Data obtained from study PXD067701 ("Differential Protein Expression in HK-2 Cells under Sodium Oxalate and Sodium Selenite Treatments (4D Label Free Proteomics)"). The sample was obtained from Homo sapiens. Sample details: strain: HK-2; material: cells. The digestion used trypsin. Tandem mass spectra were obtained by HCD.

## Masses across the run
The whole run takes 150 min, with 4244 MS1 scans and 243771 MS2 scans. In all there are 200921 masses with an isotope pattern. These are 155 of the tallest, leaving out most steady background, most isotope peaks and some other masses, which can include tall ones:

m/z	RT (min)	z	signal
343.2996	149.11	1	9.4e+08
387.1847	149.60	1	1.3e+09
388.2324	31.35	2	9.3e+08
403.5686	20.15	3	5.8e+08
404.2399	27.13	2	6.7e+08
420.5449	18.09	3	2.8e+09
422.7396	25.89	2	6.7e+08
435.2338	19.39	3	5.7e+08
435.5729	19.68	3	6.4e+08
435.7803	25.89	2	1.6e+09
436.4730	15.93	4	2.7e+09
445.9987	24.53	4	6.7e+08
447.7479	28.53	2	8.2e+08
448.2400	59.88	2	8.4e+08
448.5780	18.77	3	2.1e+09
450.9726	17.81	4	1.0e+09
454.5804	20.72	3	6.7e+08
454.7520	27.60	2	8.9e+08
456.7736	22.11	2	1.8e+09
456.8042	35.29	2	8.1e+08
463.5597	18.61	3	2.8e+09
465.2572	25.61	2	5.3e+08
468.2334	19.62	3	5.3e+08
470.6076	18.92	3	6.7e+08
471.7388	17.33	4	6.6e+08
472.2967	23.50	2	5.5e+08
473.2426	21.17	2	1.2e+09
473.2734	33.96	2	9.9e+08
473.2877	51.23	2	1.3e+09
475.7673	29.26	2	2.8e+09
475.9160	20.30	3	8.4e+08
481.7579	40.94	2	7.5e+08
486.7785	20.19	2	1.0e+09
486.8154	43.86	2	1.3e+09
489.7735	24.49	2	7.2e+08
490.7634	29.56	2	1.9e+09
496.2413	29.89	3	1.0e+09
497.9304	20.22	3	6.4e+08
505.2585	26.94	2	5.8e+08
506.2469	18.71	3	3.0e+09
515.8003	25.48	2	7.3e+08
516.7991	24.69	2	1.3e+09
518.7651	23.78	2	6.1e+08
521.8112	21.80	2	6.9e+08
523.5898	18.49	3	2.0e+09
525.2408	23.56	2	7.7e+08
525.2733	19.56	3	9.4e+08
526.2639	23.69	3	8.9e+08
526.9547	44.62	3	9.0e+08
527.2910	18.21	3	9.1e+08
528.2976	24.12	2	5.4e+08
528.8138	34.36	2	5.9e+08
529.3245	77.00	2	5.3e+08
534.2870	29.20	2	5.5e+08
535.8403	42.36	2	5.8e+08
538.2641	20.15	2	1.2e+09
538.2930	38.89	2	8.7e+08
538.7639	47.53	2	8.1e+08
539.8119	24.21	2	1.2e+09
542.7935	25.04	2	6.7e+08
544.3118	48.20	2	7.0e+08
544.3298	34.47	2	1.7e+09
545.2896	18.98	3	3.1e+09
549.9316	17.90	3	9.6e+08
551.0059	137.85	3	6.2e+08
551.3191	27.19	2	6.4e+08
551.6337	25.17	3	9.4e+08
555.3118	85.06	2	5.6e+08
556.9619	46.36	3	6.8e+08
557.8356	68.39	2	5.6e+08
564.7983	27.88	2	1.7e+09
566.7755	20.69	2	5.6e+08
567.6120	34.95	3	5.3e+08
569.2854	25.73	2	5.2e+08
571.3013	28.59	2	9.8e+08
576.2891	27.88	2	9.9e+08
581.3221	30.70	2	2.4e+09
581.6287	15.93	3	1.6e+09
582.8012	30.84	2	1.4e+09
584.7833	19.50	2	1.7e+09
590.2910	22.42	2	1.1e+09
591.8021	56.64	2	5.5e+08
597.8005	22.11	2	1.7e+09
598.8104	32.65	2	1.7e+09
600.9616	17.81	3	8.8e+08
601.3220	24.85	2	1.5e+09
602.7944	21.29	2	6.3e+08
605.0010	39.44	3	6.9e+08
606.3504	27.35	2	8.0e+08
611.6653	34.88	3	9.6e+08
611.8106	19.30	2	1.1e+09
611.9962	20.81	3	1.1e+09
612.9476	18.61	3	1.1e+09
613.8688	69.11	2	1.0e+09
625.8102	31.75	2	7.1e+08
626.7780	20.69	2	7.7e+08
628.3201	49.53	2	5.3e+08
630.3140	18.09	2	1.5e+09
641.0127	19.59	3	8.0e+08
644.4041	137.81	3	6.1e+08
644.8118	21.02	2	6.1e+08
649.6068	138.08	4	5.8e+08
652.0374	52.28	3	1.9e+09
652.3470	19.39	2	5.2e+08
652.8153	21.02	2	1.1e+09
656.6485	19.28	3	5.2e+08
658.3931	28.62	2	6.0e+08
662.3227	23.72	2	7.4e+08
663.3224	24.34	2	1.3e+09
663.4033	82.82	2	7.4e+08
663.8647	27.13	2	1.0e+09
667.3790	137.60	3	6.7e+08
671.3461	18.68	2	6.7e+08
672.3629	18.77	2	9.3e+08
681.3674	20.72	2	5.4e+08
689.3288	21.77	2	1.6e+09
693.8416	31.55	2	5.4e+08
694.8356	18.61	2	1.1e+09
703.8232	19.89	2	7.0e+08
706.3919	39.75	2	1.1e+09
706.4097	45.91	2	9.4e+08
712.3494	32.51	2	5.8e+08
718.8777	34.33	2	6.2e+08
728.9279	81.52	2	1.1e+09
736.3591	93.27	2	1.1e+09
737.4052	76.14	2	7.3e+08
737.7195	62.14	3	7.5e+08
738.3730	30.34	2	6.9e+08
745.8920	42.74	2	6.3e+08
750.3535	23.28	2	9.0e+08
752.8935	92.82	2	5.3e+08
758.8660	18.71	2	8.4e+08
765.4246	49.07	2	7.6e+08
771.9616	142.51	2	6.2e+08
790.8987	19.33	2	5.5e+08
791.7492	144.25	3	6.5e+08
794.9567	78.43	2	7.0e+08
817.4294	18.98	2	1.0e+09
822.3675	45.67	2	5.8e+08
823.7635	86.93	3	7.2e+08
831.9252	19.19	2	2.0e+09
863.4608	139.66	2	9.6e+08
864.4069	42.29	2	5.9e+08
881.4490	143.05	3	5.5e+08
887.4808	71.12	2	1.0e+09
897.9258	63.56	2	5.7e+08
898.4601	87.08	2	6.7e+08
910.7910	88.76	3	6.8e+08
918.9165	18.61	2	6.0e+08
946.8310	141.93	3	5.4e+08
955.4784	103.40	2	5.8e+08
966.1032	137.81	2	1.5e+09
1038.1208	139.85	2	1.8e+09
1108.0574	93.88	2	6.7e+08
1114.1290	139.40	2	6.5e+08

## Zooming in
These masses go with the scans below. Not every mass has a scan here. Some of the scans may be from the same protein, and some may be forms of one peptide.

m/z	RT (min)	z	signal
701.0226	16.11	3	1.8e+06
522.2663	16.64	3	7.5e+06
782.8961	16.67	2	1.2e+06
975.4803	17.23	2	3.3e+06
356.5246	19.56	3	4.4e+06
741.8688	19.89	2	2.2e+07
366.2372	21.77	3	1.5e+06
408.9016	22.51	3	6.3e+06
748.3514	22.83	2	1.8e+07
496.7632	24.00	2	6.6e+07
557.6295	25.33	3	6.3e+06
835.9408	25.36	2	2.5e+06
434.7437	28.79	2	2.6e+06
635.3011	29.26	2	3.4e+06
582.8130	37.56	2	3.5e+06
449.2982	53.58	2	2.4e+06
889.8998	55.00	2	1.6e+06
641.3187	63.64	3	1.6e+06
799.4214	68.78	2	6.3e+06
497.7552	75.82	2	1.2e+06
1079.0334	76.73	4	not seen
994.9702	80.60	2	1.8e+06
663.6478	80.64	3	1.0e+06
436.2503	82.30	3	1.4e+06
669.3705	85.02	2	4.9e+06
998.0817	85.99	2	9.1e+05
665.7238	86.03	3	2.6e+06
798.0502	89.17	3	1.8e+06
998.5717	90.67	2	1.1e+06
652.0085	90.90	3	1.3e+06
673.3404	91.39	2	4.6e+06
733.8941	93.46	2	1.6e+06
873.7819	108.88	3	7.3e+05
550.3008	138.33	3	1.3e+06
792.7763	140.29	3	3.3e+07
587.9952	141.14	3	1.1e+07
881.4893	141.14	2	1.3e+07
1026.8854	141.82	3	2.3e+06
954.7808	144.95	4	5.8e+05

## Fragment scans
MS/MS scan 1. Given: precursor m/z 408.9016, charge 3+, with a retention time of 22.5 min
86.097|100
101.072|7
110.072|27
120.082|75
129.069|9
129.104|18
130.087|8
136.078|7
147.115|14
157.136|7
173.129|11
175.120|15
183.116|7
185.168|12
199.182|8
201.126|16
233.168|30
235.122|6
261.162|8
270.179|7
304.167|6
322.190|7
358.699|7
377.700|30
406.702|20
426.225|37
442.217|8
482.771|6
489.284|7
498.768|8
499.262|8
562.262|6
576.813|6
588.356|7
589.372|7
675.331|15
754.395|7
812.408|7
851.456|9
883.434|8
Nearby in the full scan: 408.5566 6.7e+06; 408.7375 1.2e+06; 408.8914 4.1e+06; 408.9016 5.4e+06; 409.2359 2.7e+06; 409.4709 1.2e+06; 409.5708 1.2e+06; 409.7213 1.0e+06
First choice: FILPHQQVDK
Conf.: 80%
Other possibilities: none close
From: Malignant T-cell-amplified sequence 1 (MCTS1, Q9ULC4) (or a close relative), if the peptide is right
Labelled peaks:
mz,ion
86.097,imm. L/I
101.072,imm. Q
110.072,imm. H
120.082,imm. F
129.104,y1-H2O
130.087,y1-NH3
147.115,y1
233.168,a2
235.122,int(PH)
261.162,b2
377.700,y6++
426.225,y7++
482.771,y8++
754.395,y6
851.456,y7

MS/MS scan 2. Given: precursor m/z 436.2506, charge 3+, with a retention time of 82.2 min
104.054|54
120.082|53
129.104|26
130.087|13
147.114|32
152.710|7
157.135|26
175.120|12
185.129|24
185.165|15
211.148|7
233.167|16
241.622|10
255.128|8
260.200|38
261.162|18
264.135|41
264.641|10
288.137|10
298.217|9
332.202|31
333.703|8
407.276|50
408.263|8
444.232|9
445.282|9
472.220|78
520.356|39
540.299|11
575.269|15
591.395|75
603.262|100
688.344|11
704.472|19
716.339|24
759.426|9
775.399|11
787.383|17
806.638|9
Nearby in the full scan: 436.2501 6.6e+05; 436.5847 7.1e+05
First choice: GREEMLALFLK
Conf.: 99%
Other possibilities: none close
From: GRB10-interacting GYF protein 2 (GIGYF2, Q6Y7W6)
Labelled peaks:
mz,ion
104.054,imm. M
120.082,imm. F
129.104,y1-H2O
130.087,y1-NH3
147.114,y1
157.135,int(LA-CO)
185.129,int(LA)
233.167,int(LF-CO)
260.200,y2
261.162,int(LF)
298.217,int(LAL)
332.202,int(ALF)
407.276,y3
445.282,int(LALF)
472.220,b4
520.356,y4
575.269,a5
591.395,y5
603.262,b5
704.472,y6
716.339,b6
787.383,b7

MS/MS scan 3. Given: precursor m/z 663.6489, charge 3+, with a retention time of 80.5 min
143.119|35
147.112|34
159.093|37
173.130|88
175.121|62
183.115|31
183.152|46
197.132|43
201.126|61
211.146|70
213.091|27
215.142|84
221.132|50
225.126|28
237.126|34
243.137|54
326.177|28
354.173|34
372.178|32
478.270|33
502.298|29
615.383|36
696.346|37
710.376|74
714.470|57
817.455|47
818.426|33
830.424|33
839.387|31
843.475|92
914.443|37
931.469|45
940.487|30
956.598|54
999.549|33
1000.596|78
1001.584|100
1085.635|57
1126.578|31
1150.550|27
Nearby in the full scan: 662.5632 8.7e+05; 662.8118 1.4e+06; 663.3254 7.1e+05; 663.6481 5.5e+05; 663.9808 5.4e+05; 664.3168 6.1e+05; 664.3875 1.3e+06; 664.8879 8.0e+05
First choice: LPC(+57.02)PPNC(+57.02)PDEVYQLMR
Conf.: 90%
Other possibilities: none close
From: Tyrosine-protein kinase JAK1 (JAK1, P23458)
Labelled peaks:
mz,ion
175.121,y1
183.152,a2
211.146,b2
710.376,y5
1150.550,y9

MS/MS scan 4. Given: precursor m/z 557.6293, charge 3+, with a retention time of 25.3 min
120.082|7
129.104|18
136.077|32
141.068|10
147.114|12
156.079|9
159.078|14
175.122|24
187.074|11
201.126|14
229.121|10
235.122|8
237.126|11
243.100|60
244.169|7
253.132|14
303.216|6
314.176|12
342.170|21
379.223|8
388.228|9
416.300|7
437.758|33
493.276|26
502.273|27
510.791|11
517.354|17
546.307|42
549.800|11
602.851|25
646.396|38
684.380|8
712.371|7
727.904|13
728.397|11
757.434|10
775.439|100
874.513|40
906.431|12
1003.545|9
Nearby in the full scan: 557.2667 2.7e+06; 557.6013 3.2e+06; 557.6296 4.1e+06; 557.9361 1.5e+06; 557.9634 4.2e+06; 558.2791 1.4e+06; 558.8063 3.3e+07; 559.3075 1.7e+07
First choice: ESSYIATQYSLRPR
Conf.: 90%
Other possibilities: none close
From: Delta(14)-sterol reductase LBR (LBR, Q14739)
Labelled peaks:
mz,ion
136.077,imm. Y
175.122,y1
502.273,y8-NH3++
510.791,y8++
546.307,y9++
602.851,y10++
684.380,y11++
727.904,y12++
1003.545,y8-NH3

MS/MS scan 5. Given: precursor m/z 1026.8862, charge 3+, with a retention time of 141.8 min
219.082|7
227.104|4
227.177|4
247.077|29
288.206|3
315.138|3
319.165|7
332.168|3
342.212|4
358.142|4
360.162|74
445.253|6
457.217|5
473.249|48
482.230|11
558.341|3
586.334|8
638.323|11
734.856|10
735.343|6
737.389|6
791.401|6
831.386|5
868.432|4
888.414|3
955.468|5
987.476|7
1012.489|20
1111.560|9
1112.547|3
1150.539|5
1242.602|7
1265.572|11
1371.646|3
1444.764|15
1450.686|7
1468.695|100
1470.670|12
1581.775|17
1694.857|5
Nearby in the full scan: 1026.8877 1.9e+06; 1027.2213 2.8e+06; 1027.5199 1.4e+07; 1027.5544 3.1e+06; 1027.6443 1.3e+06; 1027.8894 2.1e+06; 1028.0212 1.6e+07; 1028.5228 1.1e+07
First choice: EQHLLMTLVGEQGVVPTQDVLSMLGDIR
Conf.: 60%
Other possibilities: none close
From: Podocalyxin-like protein 2 (PODXL2, Q9NZ53), if the peptide is right
Labelled peaks:
mz,ion
288.206,y2
735.343,b6-NH3
791.401,y7
1444.764,y13

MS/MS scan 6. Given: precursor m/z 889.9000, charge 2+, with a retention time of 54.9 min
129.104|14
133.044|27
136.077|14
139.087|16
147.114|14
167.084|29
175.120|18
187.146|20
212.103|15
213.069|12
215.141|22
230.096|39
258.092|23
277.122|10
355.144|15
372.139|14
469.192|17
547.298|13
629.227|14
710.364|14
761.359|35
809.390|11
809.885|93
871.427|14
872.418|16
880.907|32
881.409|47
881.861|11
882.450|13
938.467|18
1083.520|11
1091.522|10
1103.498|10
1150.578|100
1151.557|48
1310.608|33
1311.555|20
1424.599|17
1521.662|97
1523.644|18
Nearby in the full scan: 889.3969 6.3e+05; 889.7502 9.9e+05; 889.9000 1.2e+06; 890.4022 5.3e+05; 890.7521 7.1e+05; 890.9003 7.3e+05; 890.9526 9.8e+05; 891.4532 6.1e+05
First choice: C(+57.02)PPNC(+57.02)PDEVYQLMR
Conf.: 99%
Other possibilities: none close
From: Tyrosine-protein kinase JAK1 (JAK1, P23458)
Labelled peaks:
mz,ion
133.044,a1
136.077,imm. Y
175.120,y1
212.103,int(PN)
230.096,a2
258.092,b2
355.144,b3
372.139,int(PNC(+57.02))
469.192,b4
547.298,y4
629.227,b5
710.364,y5
761.359,y12++
809.885,y13++
938.467,y7
1150.578,y9
1310.608,y10
1521.662,y12

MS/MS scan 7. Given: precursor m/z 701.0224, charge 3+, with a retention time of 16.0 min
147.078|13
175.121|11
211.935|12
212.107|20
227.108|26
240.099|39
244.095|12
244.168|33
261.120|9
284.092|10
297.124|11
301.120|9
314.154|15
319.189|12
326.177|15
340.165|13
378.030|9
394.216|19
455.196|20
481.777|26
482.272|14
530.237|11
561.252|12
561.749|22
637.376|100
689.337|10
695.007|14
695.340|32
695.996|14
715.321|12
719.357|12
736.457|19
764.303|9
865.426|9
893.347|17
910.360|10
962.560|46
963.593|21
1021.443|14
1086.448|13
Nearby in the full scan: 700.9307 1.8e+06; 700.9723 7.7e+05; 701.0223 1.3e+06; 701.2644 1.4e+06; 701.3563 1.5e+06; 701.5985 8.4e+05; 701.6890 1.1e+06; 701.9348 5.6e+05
First choice: QEQHEEEKTPEVPPAQPK
Conf.: 60%
Other possibilities: none close
From: Protein PRRC2C (PRRC2C, Q9Y520), if the peptide is right
Labelled peaks:
mz,ion
240.099,b2-H2O
244.168,y2
319.189,y6++
326.177,int(PEV)
481.777,y9++
561.252,b9-H2O++
561.749,b9-NH3++
637.376,y6
695.007,parent-H2O+++
695.340,parent-NH3+++
736.457,y7
764.303,b6-NH3
865.426,b15++
893.347,b7-NH3
910.360,b7
1021.443,b8-NH3

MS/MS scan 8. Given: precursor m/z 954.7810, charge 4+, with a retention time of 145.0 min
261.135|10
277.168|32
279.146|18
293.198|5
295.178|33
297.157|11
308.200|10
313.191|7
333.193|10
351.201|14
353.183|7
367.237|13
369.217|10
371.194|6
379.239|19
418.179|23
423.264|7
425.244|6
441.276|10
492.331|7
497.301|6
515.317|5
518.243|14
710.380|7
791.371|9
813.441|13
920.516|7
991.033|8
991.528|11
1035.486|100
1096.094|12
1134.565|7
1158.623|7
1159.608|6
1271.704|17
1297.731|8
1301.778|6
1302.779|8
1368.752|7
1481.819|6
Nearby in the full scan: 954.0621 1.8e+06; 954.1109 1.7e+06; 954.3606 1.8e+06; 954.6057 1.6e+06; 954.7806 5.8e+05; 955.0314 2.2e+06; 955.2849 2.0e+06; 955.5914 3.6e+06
First choice: IPSDLLDKEFLPILQEEPLPPLALVPFTEEEQR
Conf.: 60%
Other possibilities: none close
From: GRB10-interacting GYF protein 2 (GIGYF2, Q6Y7W6), if the peptide is right
Labelled peaks:
mz,ion
308.200,int(PLP)
353.183,int(LQE-H2O)
371.194,int(LQE)
379.239,int(PPLA)
518.243,y8++
710.380,int(PILQEE)
791.371,y6
813.441,y14++
991.033,b17++
991.528,b17++ M+1
1035.486,y8
1096.094,b19++
1134.565,y9
1158.623,b10
1159.608,y20-NH3++
1271.704,b11
1368.752,b12
1481.819,b13

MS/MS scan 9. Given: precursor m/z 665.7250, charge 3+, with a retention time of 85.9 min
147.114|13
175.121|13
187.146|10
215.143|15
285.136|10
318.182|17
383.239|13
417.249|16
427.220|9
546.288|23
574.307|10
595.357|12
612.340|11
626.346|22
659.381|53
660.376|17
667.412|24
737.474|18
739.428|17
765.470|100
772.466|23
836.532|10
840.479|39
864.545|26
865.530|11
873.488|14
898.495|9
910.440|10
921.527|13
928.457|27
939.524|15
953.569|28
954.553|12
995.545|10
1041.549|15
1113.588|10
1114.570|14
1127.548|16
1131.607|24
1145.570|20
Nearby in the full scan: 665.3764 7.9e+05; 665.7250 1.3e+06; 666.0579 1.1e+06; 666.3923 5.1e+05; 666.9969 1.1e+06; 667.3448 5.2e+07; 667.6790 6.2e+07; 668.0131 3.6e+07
First choice: DRLPLAVVGSNTIIEVNGK
Conf.: 99%
Other possibilities: none close
From: Septin-7 (SEPTIN7, Q16181)
Labelled peaks:
mz,ion
147.114,y1
187.146,int(TI-CO)
215.143,int(TI)
318.182,y3
383.239,b7++
417.249,y4
546.288,y5
595.357,b5
612.340,b12++
659.381,y6
660.376,b13-NH3++
737.474,a7
765.470,b7
772.466,y7
864.545,b8
1113.588,y11-H2O
1114.570,y11-NH3
1131.607,y11
Probably mixed in: HFVIDSATGIITLSNLHR, charge 3, m/z 665.38; its peaks: y1 175.121, b2 285.136, y5 626.346, y6 739.428, y7 840.479, b9 928.457, b10 1041.549

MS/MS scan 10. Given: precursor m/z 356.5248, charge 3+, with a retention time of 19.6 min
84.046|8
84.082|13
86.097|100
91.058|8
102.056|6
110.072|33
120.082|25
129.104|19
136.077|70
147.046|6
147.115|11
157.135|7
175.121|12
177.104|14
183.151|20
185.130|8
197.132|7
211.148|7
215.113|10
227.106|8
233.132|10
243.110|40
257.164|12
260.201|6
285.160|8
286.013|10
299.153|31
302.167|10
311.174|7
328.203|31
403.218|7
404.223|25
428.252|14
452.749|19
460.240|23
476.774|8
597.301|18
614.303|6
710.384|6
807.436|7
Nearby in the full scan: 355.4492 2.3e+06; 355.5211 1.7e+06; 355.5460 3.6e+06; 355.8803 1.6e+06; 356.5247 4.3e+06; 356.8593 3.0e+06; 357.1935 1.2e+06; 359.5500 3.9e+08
First choice: YPPLHGPMR
Conf.: 99%
Other possibilities: none close
From: Protein PRRC2C (PRRC2C, Q9Y520)
Labelled peaks:
mz,ion
86.097,imm. L/I
110.072,imm. H
136.077,imm. Y
175.121,y1
183.151,int(PL-CO)
211.148,int(PL)
233.132,a2
299.153,y5++
302.167,y8+++
403.218,y3
404.223,y7++
452.749,y8++
460.240,y4
597.301,y5
710.384,y6
807.436,y7

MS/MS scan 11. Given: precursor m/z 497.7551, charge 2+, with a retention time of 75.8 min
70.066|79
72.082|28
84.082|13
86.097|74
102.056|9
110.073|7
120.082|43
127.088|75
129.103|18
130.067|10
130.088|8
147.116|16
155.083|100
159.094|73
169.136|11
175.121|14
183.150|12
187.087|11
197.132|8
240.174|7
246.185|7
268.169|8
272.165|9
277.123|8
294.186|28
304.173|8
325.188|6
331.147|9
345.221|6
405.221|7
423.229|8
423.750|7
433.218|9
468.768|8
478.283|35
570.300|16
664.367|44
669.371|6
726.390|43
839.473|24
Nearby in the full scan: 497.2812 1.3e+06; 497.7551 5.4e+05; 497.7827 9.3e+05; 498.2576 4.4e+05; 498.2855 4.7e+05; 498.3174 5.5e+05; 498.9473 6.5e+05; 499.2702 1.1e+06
First choice: SGWWGFVR
Conf.: 65%
Other possibilities: none close
From: Delta(14)-sterol reductase LBR (LBR, Q14739), if the peptide is right
Labelled peaks:
mz,ion
72.082,imm. V
120.082,imm. F
159.094,imm. W
175.121,y1
478.283,y4
664.367,y5

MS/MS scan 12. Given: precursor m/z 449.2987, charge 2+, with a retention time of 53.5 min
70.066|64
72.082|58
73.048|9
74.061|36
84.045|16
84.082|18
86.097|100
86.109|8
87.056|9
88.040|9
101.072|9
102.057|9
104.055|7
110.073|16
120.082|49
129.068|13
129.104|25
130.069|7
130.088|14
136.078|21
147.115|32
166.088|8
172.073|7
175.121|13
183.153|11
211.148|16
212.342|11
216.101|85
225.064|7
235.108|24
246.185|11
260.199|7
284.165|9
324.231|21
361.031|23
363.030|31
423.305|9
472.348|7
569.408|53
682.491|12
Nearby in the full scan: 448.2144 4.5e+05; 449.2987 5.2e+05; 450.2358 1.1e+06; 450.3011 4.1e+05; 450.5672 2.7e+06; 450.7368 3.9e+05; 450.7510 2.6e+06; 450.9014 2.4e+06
First choice: TNIPLLVK
Conf.: 99%
Other possibilities: none close
From: Importin-9 (IPO9, Q96P70)
Labelled peaks:
mz,ion
70.066,imm. P
72.082,imm. V
74.061,a1
84.082,imm. K-NH3
86.097,imm. L/I
87.056,imm. N
129.104,y1-H2O
130.088,y1-NH3
147.115,y1
183.153,int(IP-CO)
211.148,int(IP)
216.101,b2
246.185,y2
324.231,int(IPL)
472.348,y4
569.408,y5
682.491,y6

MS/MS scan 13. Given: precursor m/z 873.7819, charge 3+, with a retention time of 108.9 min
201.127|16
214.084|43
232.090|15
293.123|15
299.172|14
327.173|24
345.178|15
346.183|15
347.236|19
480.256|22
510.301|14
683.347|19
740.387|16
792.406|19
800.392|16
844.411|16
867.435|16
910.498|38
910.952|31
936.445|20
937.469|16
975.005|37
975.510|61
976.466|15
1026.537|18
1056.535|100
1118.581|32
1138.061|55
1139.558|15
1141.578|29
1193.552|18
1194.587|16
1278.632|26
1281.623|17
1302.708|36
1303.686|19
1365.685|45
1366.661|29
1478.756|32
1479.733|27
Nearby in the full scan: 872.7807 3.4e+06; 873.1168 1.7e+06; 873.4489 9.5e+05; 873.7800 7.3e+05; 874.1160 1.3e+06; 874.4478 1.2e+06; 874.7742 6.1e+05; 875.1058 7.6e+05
First choice: GSSLYYEVEILSHDSTSQLYTVK
Conf.: 99%
Other possibilities: none close
From: Delta(14)-sterol reductase LBR (LBR, Q14739)
Labelled peaks:
mz,ion
214.084,b3-H2O
232.090,b3
327.173,b4-H2O
345.178,b4
510.301,y4
683.347,y12++
975.005,y17++
975.510,y17++ M+1
1026.537,y9
1056.535,y18++
1138.061,y19++
1141.578,y10
1194.587,y20++
1278.632,y11
1281.623,y22++
1365.685,y12
1478.756,y13

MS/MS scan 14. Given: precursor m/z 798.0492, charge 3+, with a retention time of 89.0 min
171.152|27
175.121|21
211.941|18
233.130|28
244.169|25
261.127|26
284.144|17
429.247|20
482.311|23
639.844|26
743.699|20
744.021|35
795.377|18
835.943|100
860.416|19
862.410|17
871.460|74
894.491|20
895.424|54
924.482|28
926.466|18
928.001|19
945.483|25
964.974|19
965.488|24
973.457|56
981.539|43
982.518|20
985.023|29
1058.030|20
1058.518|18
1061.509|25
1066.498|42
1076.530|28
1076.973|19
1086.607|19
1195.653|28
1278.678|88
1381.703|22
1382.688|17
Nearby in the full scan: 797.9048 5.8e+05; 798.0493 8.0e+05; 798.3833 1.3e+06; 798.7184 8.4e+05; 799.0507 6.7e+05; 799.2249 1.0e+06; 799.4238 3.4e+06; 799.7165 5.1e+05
First choice: YPWGVAEVENGEHC(+57.02)DFTILR
Conf.: 90%
Other possibilities: none close
From: Septin-7 (SEPTIN7, Q16181)
Labelled peaks:
mz,ion
175.121,y1
233.130,a2
261.127,b2
795.377,y13++
895.424,y15++
924.482,y7
973.457,y17++
1061.509,y8
1066.498,y18++

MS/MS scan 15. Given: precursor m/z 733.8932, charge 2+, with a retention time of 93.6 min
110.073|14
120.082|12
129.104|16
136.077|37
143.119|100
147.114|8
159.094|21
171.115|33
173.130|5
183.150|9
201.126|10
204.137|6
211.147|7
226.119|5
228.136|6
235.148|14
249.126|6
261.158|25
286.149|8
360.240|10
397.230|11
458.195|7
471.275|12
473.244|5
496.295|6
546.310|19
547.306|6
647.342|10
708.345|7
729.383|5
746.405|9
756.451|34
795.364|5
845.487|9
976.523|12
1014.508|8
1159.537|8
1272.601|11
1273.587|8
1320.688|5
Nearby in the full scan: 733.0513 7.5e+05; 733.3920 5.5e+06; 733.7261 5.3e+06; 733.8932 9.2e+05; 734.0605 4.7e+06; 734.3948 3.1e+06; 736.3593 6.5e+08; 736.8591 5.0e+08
First choice: EFTLMVVGESGLGK
Conf.: 90%
Other possibilities: none close
From: Septin-7 (SEPTIN7, Q16181) (or a close relative)
Labelled peaks:
mz,ion
120.082,imm. F
129.104,y1-H2O
147.114,y1
204.137,y2
249.126,a2
473.244,b4-H2O
647.342,y7
729.383,y8-NH3
746.405,y8
845.487,y9
976.523,y10
1320.688,y13-NH3

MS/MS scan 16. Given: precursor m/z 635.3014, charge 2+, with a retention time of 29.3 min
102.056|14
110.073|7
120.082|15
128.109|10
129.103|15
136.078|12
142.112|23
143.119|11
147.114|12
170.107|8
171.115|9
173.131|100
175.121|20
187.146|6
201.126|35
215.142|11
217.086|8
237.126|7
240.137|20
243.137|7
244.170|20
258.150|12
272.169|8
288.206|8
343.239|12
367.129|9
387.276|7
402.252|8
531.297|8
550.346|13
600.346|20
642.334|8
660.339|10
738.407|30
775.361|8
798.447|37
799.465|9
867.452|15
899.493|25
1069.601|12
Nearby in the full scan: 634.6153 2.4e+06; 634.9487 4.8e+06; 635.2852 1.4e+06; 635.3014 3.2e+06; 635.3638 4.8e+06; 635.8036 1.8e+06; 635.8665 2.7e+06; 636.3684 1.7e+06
First choice: EGSEEGMYVLR
Conf.: 99%
Other possibilities: none close
From: Tyrosine-protein kinase JAK1 (JAK1, P23458)
Labelled peaks:
mz,ion
102.056,a1
136.078,imm. Y
175.121,y1
288.206,y2
387.276,y3
550.346,y4
738.407,y6
867.452,y7

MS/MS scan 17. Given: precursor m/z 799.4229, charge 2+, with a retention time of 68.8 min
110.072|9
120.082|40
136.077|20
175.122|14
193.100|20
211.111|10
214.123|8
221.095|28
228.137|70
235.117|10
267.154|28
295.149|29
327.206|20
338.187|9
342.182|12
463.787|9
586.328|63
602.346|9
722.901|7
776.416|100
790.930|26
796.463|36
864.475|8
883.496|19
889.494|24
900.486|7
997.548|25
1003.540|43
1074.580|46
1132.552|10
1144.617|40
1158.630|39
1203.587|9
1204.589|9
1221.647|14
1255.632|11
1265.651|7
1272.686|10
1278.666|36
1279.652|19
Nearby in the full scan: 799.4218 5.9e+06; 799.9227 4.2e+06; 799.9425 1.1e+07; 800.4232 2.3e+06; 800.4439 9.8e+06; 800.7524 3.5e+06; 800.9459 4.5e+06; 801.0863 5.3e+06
First choice: GYVGFANLPNQVYR
Conf.: 99%
Other possibilities: none close
From: Septin-7 (SEPTIN7, Q16181)
Labelled peaks:
mz,ion
120.082,imm. F
136.077,imm. Y
175.122,y1
193.100,a2
221.095,b2
228.137,int(NL)
338.187,y2
342.182,int(NQV)
776.416,y6
889.494,y7
1003.540,y8
1074.580,y9
1221.647,y10
1278.666,y11

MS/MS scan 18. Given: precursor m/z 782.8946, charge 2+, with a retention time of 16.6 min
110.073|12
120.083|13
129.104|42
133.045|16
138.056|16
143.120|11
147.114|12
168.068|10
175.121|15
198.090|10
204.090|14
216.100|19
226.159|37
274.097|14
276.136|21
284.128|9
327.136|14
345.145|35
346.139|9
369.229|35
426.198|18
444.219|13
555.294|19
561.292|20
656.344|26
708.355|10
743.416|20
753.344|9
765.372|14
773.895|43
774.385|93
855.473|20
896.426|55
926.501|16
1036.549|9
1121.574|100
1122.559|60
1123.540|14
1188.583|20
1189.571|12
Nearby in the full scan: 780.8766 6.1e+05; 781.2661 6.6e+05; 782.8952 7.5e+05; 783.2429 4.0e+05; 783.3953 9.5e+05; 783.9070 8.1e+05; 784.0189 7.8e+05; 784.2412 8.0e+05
First choice: QSEVPKPEDGEPPR
Conf.: 99%
Other possibilities: none close
From: Protein PRRC2C (PRRC2C, Q9Y520)
Labelled peaks:
mz,ion
175.121,y1
198.090,b2-H2O
216.100,b2
226.159,int(PK)
284.128,int(GEP)
327.136,b3-H2O
345.145,b3
369.229,y3
426.198,b4-H2O
444.219,b4
555.294,y5
561.292,y10++
773.895,parent-H2O++
774.385,parent-NH3++
896.426,y8
1121.574,y10

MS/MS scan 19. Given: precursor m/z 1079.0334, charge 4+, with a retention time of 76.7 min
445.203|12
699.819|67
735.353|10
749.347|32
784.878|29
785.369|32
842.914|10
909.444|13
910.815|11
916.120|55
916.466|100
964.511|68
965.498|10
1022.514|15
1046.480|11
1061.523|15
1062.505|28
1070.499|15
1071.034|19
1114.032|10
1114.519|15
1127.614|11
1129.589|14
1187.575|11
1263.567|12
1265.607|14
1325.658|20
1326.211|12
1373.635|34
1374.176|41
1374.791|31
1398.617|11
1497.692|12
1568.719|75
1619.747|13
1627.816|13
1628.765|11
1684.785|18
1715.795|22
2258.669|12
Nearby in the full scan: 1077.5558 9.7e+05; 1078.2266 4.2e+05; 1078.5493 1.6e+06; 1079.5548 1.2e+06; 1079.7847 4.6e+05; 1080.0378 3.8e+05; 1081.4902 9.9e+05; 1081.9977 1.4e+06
First choice: LTADAHHYLC(+57.02)TDVAPPLIVHNIQNGC(+57.02)HGPIC(+57.02)TEYAINK
Conf.: 60%
Other possibilities: none close
From: Tyrosine-protein kinase JAK1 (JAK1, P23458), if the peptide is right
Labelled peaks:
mz,ion
699.819,b12++
749.347,b13++
784.878,b14++
909.444,b8
1022.514,b9
1265.607,y11
1398.617,b12
1497.692,b13
1568.719,b14
1619.747,y14
1715.795,y15-H2O

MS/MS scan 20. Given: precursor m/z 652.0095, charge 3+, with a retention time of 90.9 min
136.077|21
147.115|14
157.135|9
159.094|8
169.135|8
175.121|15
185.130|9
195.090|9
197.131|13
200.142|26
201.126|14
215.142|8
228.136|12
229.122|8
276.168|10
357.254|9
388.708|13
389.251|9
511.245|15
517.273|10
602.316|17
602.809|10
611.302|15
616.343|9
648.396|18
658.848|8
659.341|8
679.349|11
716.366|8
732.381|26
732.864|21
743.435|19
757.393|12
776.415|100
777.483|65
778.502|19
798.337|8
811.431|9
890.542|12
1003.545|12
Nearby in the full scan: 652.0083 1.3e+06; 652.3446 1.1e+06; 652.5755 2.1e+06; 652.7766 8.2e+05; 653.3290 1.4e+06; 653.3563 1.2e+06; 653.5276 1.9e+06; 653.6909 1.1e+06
Compared with scan 17, the neutral mass is about 356.18 Da heavier. The peaks in common include that scan's y1, y6 and y8.
First choice: NLEGYVGFANLPNQVYR
Conf.: 90%
Other possibilities: none close
From: Septin-7 (SEPTIN7, Q16181)
Labelled peaks:
mz,ion
136.077,imm. Y
175.121,y1
200.142,a2
228.136,b2
388.708,y6++
602.809,y10-NH3++
679.349,y5
776.415,y6
1003.545,y8

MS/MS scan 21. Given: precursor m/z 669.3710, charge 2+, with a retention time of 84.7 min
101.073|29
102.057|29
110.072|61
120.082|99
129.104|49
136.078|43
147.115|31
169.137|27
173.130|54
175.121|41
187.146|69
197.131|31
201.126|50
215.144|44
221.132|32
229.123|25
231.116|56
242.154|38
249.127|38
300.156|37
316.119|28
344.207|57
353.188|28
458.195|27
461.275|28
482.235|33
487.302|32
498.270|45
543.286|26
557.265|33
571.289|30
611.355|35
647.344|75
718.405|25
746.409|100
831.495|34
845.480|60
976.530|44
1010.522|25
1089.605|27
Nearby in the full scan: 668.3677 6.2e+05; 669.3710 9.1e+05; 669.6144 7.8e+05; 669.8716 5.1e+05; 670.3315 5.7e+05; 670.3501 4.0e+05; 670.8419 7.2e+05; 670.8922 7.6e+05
Relative to scan 15, the neutral mass is about 129.04 Da lighter. The peaks in common include scan 15's y1, y7, y8, y9 and y10.
First choice: FTLMVVGESGLGK
Conf.: 99%
Other possibilities: none close
From: Septin-7 (SEPTIN7, Q16181) (or a close relative)
Labelled peaks:
mz,ion
102.057,imm. E
120.082,imm. F
129.104,y1-H2O
147.115,y1
221.132,a2
231.116,b2-H2O
249.127,b2
461.275,y5
647.344,y7
746.409,y8
845.480,y9
976.530,y10
1089.605,y11

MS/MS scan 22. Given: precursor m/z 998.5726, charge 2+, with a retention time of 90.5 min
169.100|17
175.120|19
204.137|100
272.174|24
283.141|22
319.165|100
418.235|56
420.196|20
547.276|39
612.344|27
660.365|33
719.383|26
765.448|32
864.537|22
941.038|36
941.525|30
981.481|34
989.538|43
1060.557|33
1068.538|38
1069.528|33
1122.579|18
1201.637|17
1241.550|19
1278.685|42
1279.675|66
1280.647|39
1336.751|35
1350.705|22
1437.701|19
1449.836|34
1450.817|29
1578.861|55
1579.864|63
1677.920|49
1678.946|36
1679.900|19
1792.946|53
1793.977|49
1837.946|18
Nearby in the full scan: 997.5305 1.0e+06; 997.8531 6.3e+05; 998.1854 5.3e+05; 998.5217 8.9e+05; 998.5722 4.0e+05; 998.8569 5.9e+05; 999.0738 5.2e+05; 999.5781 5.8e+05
Compared with scan 9, this peptide measures about 0.98 Da heavier. The peaks in common include scan 9's b8 and b12++. Moved by the same mass: scan 9's y3 to 319.165, y4 to 418.235, y5 to 547.276, y6 to 660.365.
First choice: DRLPLAVVGSNTIIEVN(+0.98)GK
Conf.: 80%
Other possibilities: none close
From: Septin-7 (SEPTIN7, Q16181), if the peptide is right
Labelled peaks:
mz,ion
204.137,y2
319.165,y3
418.235,y4
547.276,y5
612.344,b12++
660.365,y6
765.448,b7
864.537,b8
941.038,y18++
989.538,parent-H2O++
1336.751,b13
1449.836,b14
1578.861,b15
1579.864,b15 M+1
1677.920,b16
1792.946,b17

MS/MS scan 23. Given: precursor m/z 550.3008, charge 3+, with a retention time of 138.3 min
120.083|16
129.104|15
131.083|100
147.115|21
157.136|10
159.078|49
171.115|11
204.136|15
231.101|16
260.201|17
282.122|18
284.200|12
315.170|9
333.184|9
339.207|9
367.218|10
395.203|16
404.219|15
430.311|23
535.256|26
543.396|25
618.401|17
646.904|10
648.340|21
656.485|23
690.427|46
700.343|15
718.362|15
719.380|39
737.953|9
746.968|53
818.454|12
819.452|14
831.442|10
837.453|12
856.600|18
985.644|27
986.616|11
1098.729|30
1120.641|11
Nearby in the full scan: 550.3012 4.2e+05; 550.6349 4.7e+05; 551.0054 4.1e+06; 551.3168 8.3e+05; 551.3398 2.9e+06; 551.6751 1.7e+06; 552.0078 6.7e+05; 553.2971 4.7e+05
First choice: YPAAVDTIVAIMAEGK
Conf.: 90%
Other possibilities: none close
From: Malignant T-cell-amplified sequence 1 (MCTS1, Q9ULC4)
Labelled peaks:
mz,ion
129.104,y1-H2O
147.115,y1
204.136,y2
284.200,int(IVA)
315.170,y3-H2O
333.184,y3
339.207,int(PAAV)
404.219,y4
535.256,y5
648.340,y6
700.343,b7-H2O
718.362,b7
719.380,y7
818.454,y8
831.442,b8

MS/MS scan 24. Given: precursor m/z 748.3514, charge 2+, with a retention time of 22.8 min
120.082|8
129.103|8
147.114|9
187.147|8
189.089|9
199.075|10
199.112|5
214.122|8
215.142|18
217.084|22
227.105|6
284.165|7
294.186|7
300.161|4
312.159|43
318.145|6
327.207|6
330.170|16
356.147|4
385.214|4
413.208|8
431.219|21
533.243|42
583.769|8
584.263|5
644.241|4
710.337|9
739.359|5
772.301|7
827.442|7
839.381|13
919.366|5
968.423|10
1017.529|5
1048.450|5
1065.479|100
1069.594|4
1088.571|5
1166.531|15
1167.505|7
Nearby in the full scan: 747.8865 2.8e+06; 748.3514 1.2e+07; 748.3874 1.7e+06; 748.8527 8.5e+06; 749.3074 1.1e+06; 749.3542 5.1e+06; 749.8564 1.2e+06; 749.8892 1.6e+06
First choice: DTLTPEEC(+57.02)QQFK
Conf.: 99%
Other possibilities: none close
From: Septin-7 (SEPTIN7, Q16181)
Labelled peaks:
mz,ion
120.082,imm. F
129.103,y1-H2O
147.114,y1
187.147,int(TL-CO)
189.089,a2
199.075,b2-H2O
199.112,int(TP)
215.142,int(TL)
217.084,b2
227.105,int(PE)
294.186,y2
312.159,b3-H2O
330.170,b3
356.147,int(PEE)
413.208,b4-H2O
431.219,b4
533.243,y8++
583.769,y9++
644.241,int(PEEC(+57.02)Q)
710.337,y5
772.301,int(PEEC(+57.02)QQ)
839.381,y6
968.423,y7
1048.450,y8-NH3
1065.479,y8
1166.531,y9

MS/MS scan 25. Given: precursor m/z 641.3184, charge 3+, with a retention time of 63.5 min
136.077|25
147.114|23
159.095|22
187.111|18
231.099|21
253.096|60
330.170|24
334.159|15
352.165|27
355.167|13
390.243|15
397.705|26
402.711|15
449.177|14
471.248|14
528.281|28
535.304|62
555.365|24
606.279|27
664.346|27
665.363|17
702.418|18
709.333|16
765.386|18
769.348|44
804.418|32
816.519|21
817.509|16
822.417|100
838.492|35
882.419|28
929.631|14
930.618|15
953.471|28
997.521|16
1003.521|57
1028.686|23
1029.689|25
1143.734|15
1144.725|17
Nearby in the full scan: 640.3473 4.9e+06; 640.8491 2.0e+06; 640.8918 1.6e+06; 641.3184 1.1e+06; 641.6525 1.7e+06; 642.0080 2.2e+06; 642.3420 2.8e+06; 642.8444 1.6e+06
First choice: SPLC(+57.02)HNLFALYDENTK
Conf.: 85%
Other possibilities: none close
From: Tyrosine-protein kinase JAK1 (JAK1, P23458)
Labelled peaks:
mz,ion
136.077,imm. Y
147.114,y1
355.167,b6++
606.279,y5
664.346,y11++
769.348,y6
822.417,b7
882.419,y7
953.471,y8

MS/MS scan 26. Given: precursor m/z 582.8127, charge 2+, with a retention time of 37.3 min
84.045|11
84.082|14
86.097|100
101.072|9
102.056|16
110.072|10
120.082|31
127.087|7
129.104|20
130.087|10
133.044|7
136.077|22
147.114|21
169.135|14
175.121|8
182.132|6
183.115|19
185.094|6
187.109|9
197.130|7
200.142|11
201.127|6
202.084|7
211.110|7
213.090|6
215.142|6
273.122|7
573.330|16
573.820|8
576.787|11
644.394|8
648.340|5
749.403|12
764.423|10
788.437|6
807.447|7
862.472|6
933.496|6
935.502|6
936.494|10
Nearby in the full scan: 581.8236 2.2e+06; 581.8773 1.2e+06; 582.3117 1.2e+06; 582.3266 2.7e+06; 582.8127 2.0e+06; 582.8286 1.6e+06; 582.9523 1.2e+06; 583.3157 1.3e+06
First choice: SNAQFLESIR
Conf.: 35%
Other possibilities: none close
From: NSFL1 cofactor p47 (NSFL1C, Q9UNZ2), if the peptide is right
Labelled peaks:
mz,ion
84.045,imm. E-H2O
86.097,imm. L/I
101.072,imm. Q
102.056,imm. E
120.082,imm. F
175.121,y1
202.084,b2
273.122,b3
764.423,y6

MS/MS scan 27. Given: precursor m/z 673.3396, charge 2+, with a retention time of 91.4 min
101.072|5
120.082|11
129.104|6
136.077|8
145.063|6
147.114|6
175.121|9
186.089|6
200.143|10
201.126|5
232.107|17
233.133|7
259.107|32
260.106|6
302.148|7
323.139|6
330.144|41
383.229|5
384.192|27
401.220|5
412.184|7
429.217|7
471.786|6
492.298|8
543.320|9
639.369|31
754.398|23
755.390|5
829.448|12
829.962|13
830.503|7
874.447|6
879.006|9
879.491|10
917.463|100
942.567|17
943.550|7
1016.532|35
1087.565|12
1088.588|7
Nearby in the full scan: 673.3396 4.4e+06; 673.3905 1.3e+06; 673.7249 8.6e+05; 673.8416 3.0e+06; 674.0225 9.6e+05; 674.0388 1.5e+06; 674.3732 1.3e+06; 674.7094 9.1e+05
First choice: SGNAVYDFFIGR
Conf.: 99%
Other possibilities: none close
From: Delta(14)-sterol reductase LBR (LBR, Q14739)
Labelled peaks:
mz,ion
120.082,imm. F
136.077,imm. Y
145.063,b2
175.121,y1
186.089,int(NA)
259.107,b3
302.148,a4
330.144,b4
401.220,a5
412.184,b5-NH3
429.217,b5
492.298,y4
639.369,y5
754.398,y6
917.463,y7
1016.532,y8
1087.565,y9

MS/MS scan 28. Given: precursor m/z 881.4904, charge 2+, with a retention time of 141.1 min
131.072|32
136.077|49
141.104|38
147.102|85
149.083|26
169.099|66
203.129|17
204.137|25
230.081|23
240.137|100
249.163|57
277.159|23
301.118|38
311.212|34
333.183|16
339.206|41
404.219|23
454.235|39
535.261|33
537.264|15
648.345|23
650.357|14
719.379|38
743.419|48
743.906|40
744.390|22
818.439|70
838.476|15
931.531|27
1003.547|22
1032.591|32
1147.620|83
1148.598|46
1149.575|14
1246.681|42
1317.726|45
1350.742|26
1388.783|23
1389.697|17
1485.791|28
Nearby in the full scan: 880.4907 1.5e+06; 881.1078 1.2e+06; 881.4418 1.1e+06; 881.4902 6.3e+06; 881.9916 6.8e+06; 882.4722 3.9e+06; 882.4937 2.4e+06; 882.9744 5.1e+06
Relative to scan 23, this peptide measures about 113.09 Da heavier. Recurring here: that scan's y2, y3, y4, y5, y6 and y7. Shifted by that mass: scan 23's y8 to 931.531 (y9 here).
First choice: LYPAAVDTIVAIMAEGK
Conf.: 99%
Other possibilities: none close
From: Malignant T-cell-amplified sequence 1 (MCTS1, Q9ULC4)
Labelled peaks:
mz,ion
136.077,imm. Y
141.104,int(PA-CO)
169.099,int(PA)
204.137,y2
240.137,int(PAA)
249.163,a2
277.159,b2
333.183,y3
339.206,int(PAAV)
404.219,y4
454.235,int(PAAVD)
535.261,y5
648.345,y6
650.357,y13-H2O++
719.379,y7
743.419,y15++
931.531,y9
1032.591,y10
1147.620,y11
1246.681,y12
1317.726,y13
1388.783,y14

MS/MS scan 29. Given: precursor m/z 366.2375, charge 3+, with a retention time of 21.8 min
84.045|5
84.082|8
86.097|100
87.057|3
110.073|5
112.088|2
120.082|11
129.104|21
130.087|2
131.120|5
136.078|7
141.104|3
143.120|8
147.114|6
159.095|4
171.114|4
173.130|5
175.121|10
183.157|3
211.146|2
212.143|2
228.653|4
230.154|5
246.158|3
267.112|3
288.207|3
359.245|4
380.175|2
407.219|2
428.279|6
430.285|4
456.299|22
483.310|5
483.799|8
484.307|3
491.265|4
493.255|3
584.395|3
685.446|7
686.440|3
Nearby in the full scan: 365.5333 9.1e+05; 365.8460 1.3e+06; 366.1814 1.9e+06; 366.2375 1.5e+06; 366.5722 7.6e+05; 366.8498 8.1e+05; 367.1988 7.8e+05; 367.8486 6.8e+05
First choice: IQGITKPAIR
Conf.: 99%
Other possibilities: none close
From: Histone H4 (H4C1, P62805)
Labelled peaks:
mz,ion
84.045,imm. Q-NH3
84.082,imm. K-NH3
86.097,imm. L/I
112.088,imm. R-NH3
143.120,int(GI-CO)
171.114,int(GI)
175.121,y1
212.143,int(TK-H2O)
228.653,y4++
230.154,int(TK)
288.207,y2
359.245,y3
428.279,y8++
456.299,y4
483.310,y9-H2O++
483.799,y9-NH3++
584.395,y5
685.446,y6

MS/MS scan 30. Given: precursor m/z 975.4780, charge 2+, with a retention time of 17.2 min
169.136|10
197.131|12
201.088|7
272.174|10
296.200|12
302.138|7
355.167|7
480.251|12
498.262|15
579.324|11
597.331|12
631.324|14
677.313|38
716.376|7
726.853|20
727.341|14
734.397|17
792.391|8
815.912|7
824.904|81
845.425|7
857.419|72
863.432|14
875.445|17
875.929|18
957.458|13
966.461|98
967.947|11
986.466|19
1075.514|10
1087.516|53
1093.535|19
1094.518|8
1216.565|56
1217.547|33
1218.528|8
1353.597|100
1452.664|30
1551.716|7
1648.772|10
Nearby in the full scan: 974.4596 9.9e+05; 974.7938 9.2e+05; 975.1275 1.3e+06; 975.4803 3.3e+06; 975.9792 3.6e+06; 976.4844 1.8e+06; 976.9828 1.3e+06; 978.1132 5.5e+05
First choice: EATPVVHETEPESGSQPR
Conf.: 99%
Other possibilities: none close
From: Protein PRRC2C (PRRC2C, Q9Y520)
Labelled peaks:
mz,ion
169.136,int(PV-CO)
197.131,int(PV)
201.088,b2
272.174,y2
296.200,int(PVV)
302.138,b3
480.251,b5-H2O
498.262,b5
579.324,b6-H2O
597.331,b6
631.324,y6
677.313,y12++
716.376,b7-H2O
726.853,y13++
734.397,b7
815.912,y15-H2O++
824.904,y15++
845.425,b8-H2O
857.419,y8
863.432,b8
875.445,y16++
966.461,parent-H2O++
986.466,y9
1075.514,b10-H2O
1087.516,y10
1093.535,b10
1216.565,y11
1353.597,y12
1452.664,y13
1551.716,y14
1648.772,y15

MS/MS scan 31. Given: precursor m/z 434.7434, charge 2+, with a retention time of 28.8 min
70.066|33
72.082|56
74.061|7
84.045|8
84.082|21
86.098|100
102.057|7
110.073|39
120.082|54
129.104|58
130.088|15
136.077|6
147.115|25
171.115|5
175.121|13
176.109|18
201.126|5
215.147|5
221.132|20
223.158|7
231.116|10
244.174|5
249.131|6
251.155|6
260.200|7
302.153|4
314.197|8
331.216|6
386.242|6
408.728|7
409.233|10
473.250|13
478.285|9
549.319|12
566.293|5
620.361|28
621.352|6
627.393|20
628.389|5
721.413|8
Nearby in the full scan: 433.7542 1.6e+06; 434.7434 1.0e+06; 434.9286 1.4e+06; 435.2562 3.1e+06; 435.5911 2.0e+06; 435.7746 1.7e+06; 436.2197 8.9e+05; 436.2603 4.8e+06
First choice: FTAAFVGR
Conf.: 99%
Other possibilities: none close
From: Importin-9 (IPO9, Q96P70)
Labelled peaks:
mz,ion
72.082,imm. V
74.061,imm. T
120.082,imm. F
175.121,y1
221.132,a2
231.116,b2-H2O
249.131,b2
302.153,b3-H2O
331.216,y3
478.285,y4
549.319,y5
620.361,y6
721.413,y7

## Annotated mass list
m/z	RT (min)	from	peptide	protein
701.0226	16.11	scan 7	QEQHEEEKTPEVPPAQPK (uncertain)	PRRC2C, if the peptide is right
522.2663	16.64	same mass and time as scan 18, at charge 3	QSEVPKPEDGEPPR	PRRC2C
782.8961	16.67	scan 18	QSEVPKPEDGEPPR	PRRC2C
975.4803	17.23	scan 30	EATPVVHETEPESGSQPR	PRRC2C
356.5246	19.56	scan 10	YPPLHGPMR	PRRC2C
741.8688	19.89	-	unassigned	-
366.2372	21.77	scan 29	IQGITKPAIR	H4C1
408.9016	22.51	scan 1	FILPHQQVDK (uncertain)	MCTS1 (or a close relative), if the peptide is right
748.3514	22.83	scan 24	DTLTPEEC(+57.02)QQFK	SEPTIN7
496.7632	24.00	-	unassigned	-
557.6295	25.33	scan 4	ESSYIATQYSLRPR	LBR
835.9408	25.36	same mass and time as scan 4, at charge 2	ESSYIATQYSLRPR	LBR
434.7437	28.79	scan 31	FTAAFVGR	IPO9
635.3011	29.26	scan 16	EGSEEGMYVLR	JAK1
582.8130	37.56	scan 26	SNAQFLESIR (only a guess)	NSFL1C, if the peptide is right
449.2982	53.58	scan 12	TNIPLLVK	IPO9
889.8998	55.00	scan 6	C(+57.02)PPNC(+57.02)PDEVYQLMR	JAK1
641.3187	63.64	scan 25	SPLC(+57.02)HNLFALYDENTK	JAK1
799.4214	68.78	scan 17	GYVGFANLPNQVYR	SEPTIN7
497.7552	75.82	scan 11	SGWWGFVR (uncertain)	LBR, if the peptide is right
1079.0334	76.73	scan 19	LTADAHHYLC(+57.02)TDVAPPLIVHNIQNGC(+57.02)HGPIC(+57.02)TEYAINK (uncertain)	JAK1, if the peptide is right
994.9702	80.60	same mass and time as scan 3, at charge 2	LPC(+57.02)PPNC(+57.02)PDEVYQLMR	JAK1
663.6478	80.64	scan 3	LPC(+57.02)PPNC(+57.02)PDEVYQLMR	JAK1
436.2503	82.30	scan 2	GREEMLALFLK	GIGYF2
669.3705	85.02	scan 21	FTLMVVGESGLGK	SEPTIN7 (or a close relative)
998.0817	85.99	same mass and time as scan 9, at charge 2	DRLPLAVVGSNTIIEVNGK	SEPTIN7
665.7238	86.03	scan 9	DRLPLAVVGSNTIIEVNGK	SEPTIN7
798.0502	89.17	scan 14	YPWGVAEVENGEHC(+57.02)DFTILR	SEPTIN7
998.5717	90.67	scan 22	DRLPLAVVGSNTIIEVN(+0.98)GK (uncertain)	SEPTIN7, if the peptide is right
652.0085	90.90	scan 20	NLEGYVGFANLPNQVYR	SEPTIN7
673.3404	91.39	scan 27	SGNAVYDFFIGR	LBR
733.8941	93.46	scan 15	EFTLMVVGESGLGK	SEPTIN7 (or a close relative)
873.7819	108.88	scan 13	GSSLYYEVEILSHDSTSQLYTVK	LBR
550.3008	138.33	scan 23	YPAAVDTIVAIMAEGK	MCTS1
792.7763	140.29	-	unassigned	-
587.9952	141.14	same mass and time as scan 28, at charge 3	LYPAAVDTIVAIMAEGK	MCTS1
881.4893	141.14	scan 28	LYPAAVDTIVAIMAEGK	MCTS1
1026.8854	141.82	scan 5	EQHLLMTLVGEQGVVPTQDVLSMLGDIR (uncertain)	PODXL2, if the peptide is right
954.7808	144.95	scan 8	IPSDLLDKEFLPILQEEPLPPLALVPFTEEEQR (uncertain)	GIGYF2, if the peptide is right

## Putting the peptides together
- Scans 3, 6, 16 and 25: 4 peptides of Tyrosine-protein kinase JAK1 (JAK1, P23458). These scans cover residues 71-86, 456-466 and 1114-1129 of its 1154 residues. Scan 19 may belong here too.
- Scans 4, 13 and 27: 3 peptides of Delta(14)-sterol reductase LBR (LBR, Q14739). These scans cover residues 18-40, 158-171 and 361-372 of its 615 residues. Scan 11 may belong here too.
- Scans 9, 14, 15, 17, 20, 21 and 24: 7 peptides of Septin-7 (SEPTIN7, Q16181). These scans cover residues 26-42, 50-63, 197-208, 242-260 and 267-286 of its 437 residues. 2 of the peptides could also come from a close relative. Scan 22 may belong here too.
- Scans 10, 18 and 30: 3 peptides of Protein PRRC2C (PRRC2C, Q9Y520). These scans cover residues 258-266, 639-656 and 1379-1392 of its 2896 residues. Scan 7 may belong here too.
- Scans 12 and 31: 2 peptides of Importin-9 (IPO9, Q96P70). These scans cover residues 758-765 and 909-916 of its 1041 residues.
- Scans 23 and 28: 2 peptides of Malignant T-cell-amplified sequence 1 (MCTS1, Q9ULC4). These scans cover residues 123-139 of its 181 residues. Scan 1 may belong here too.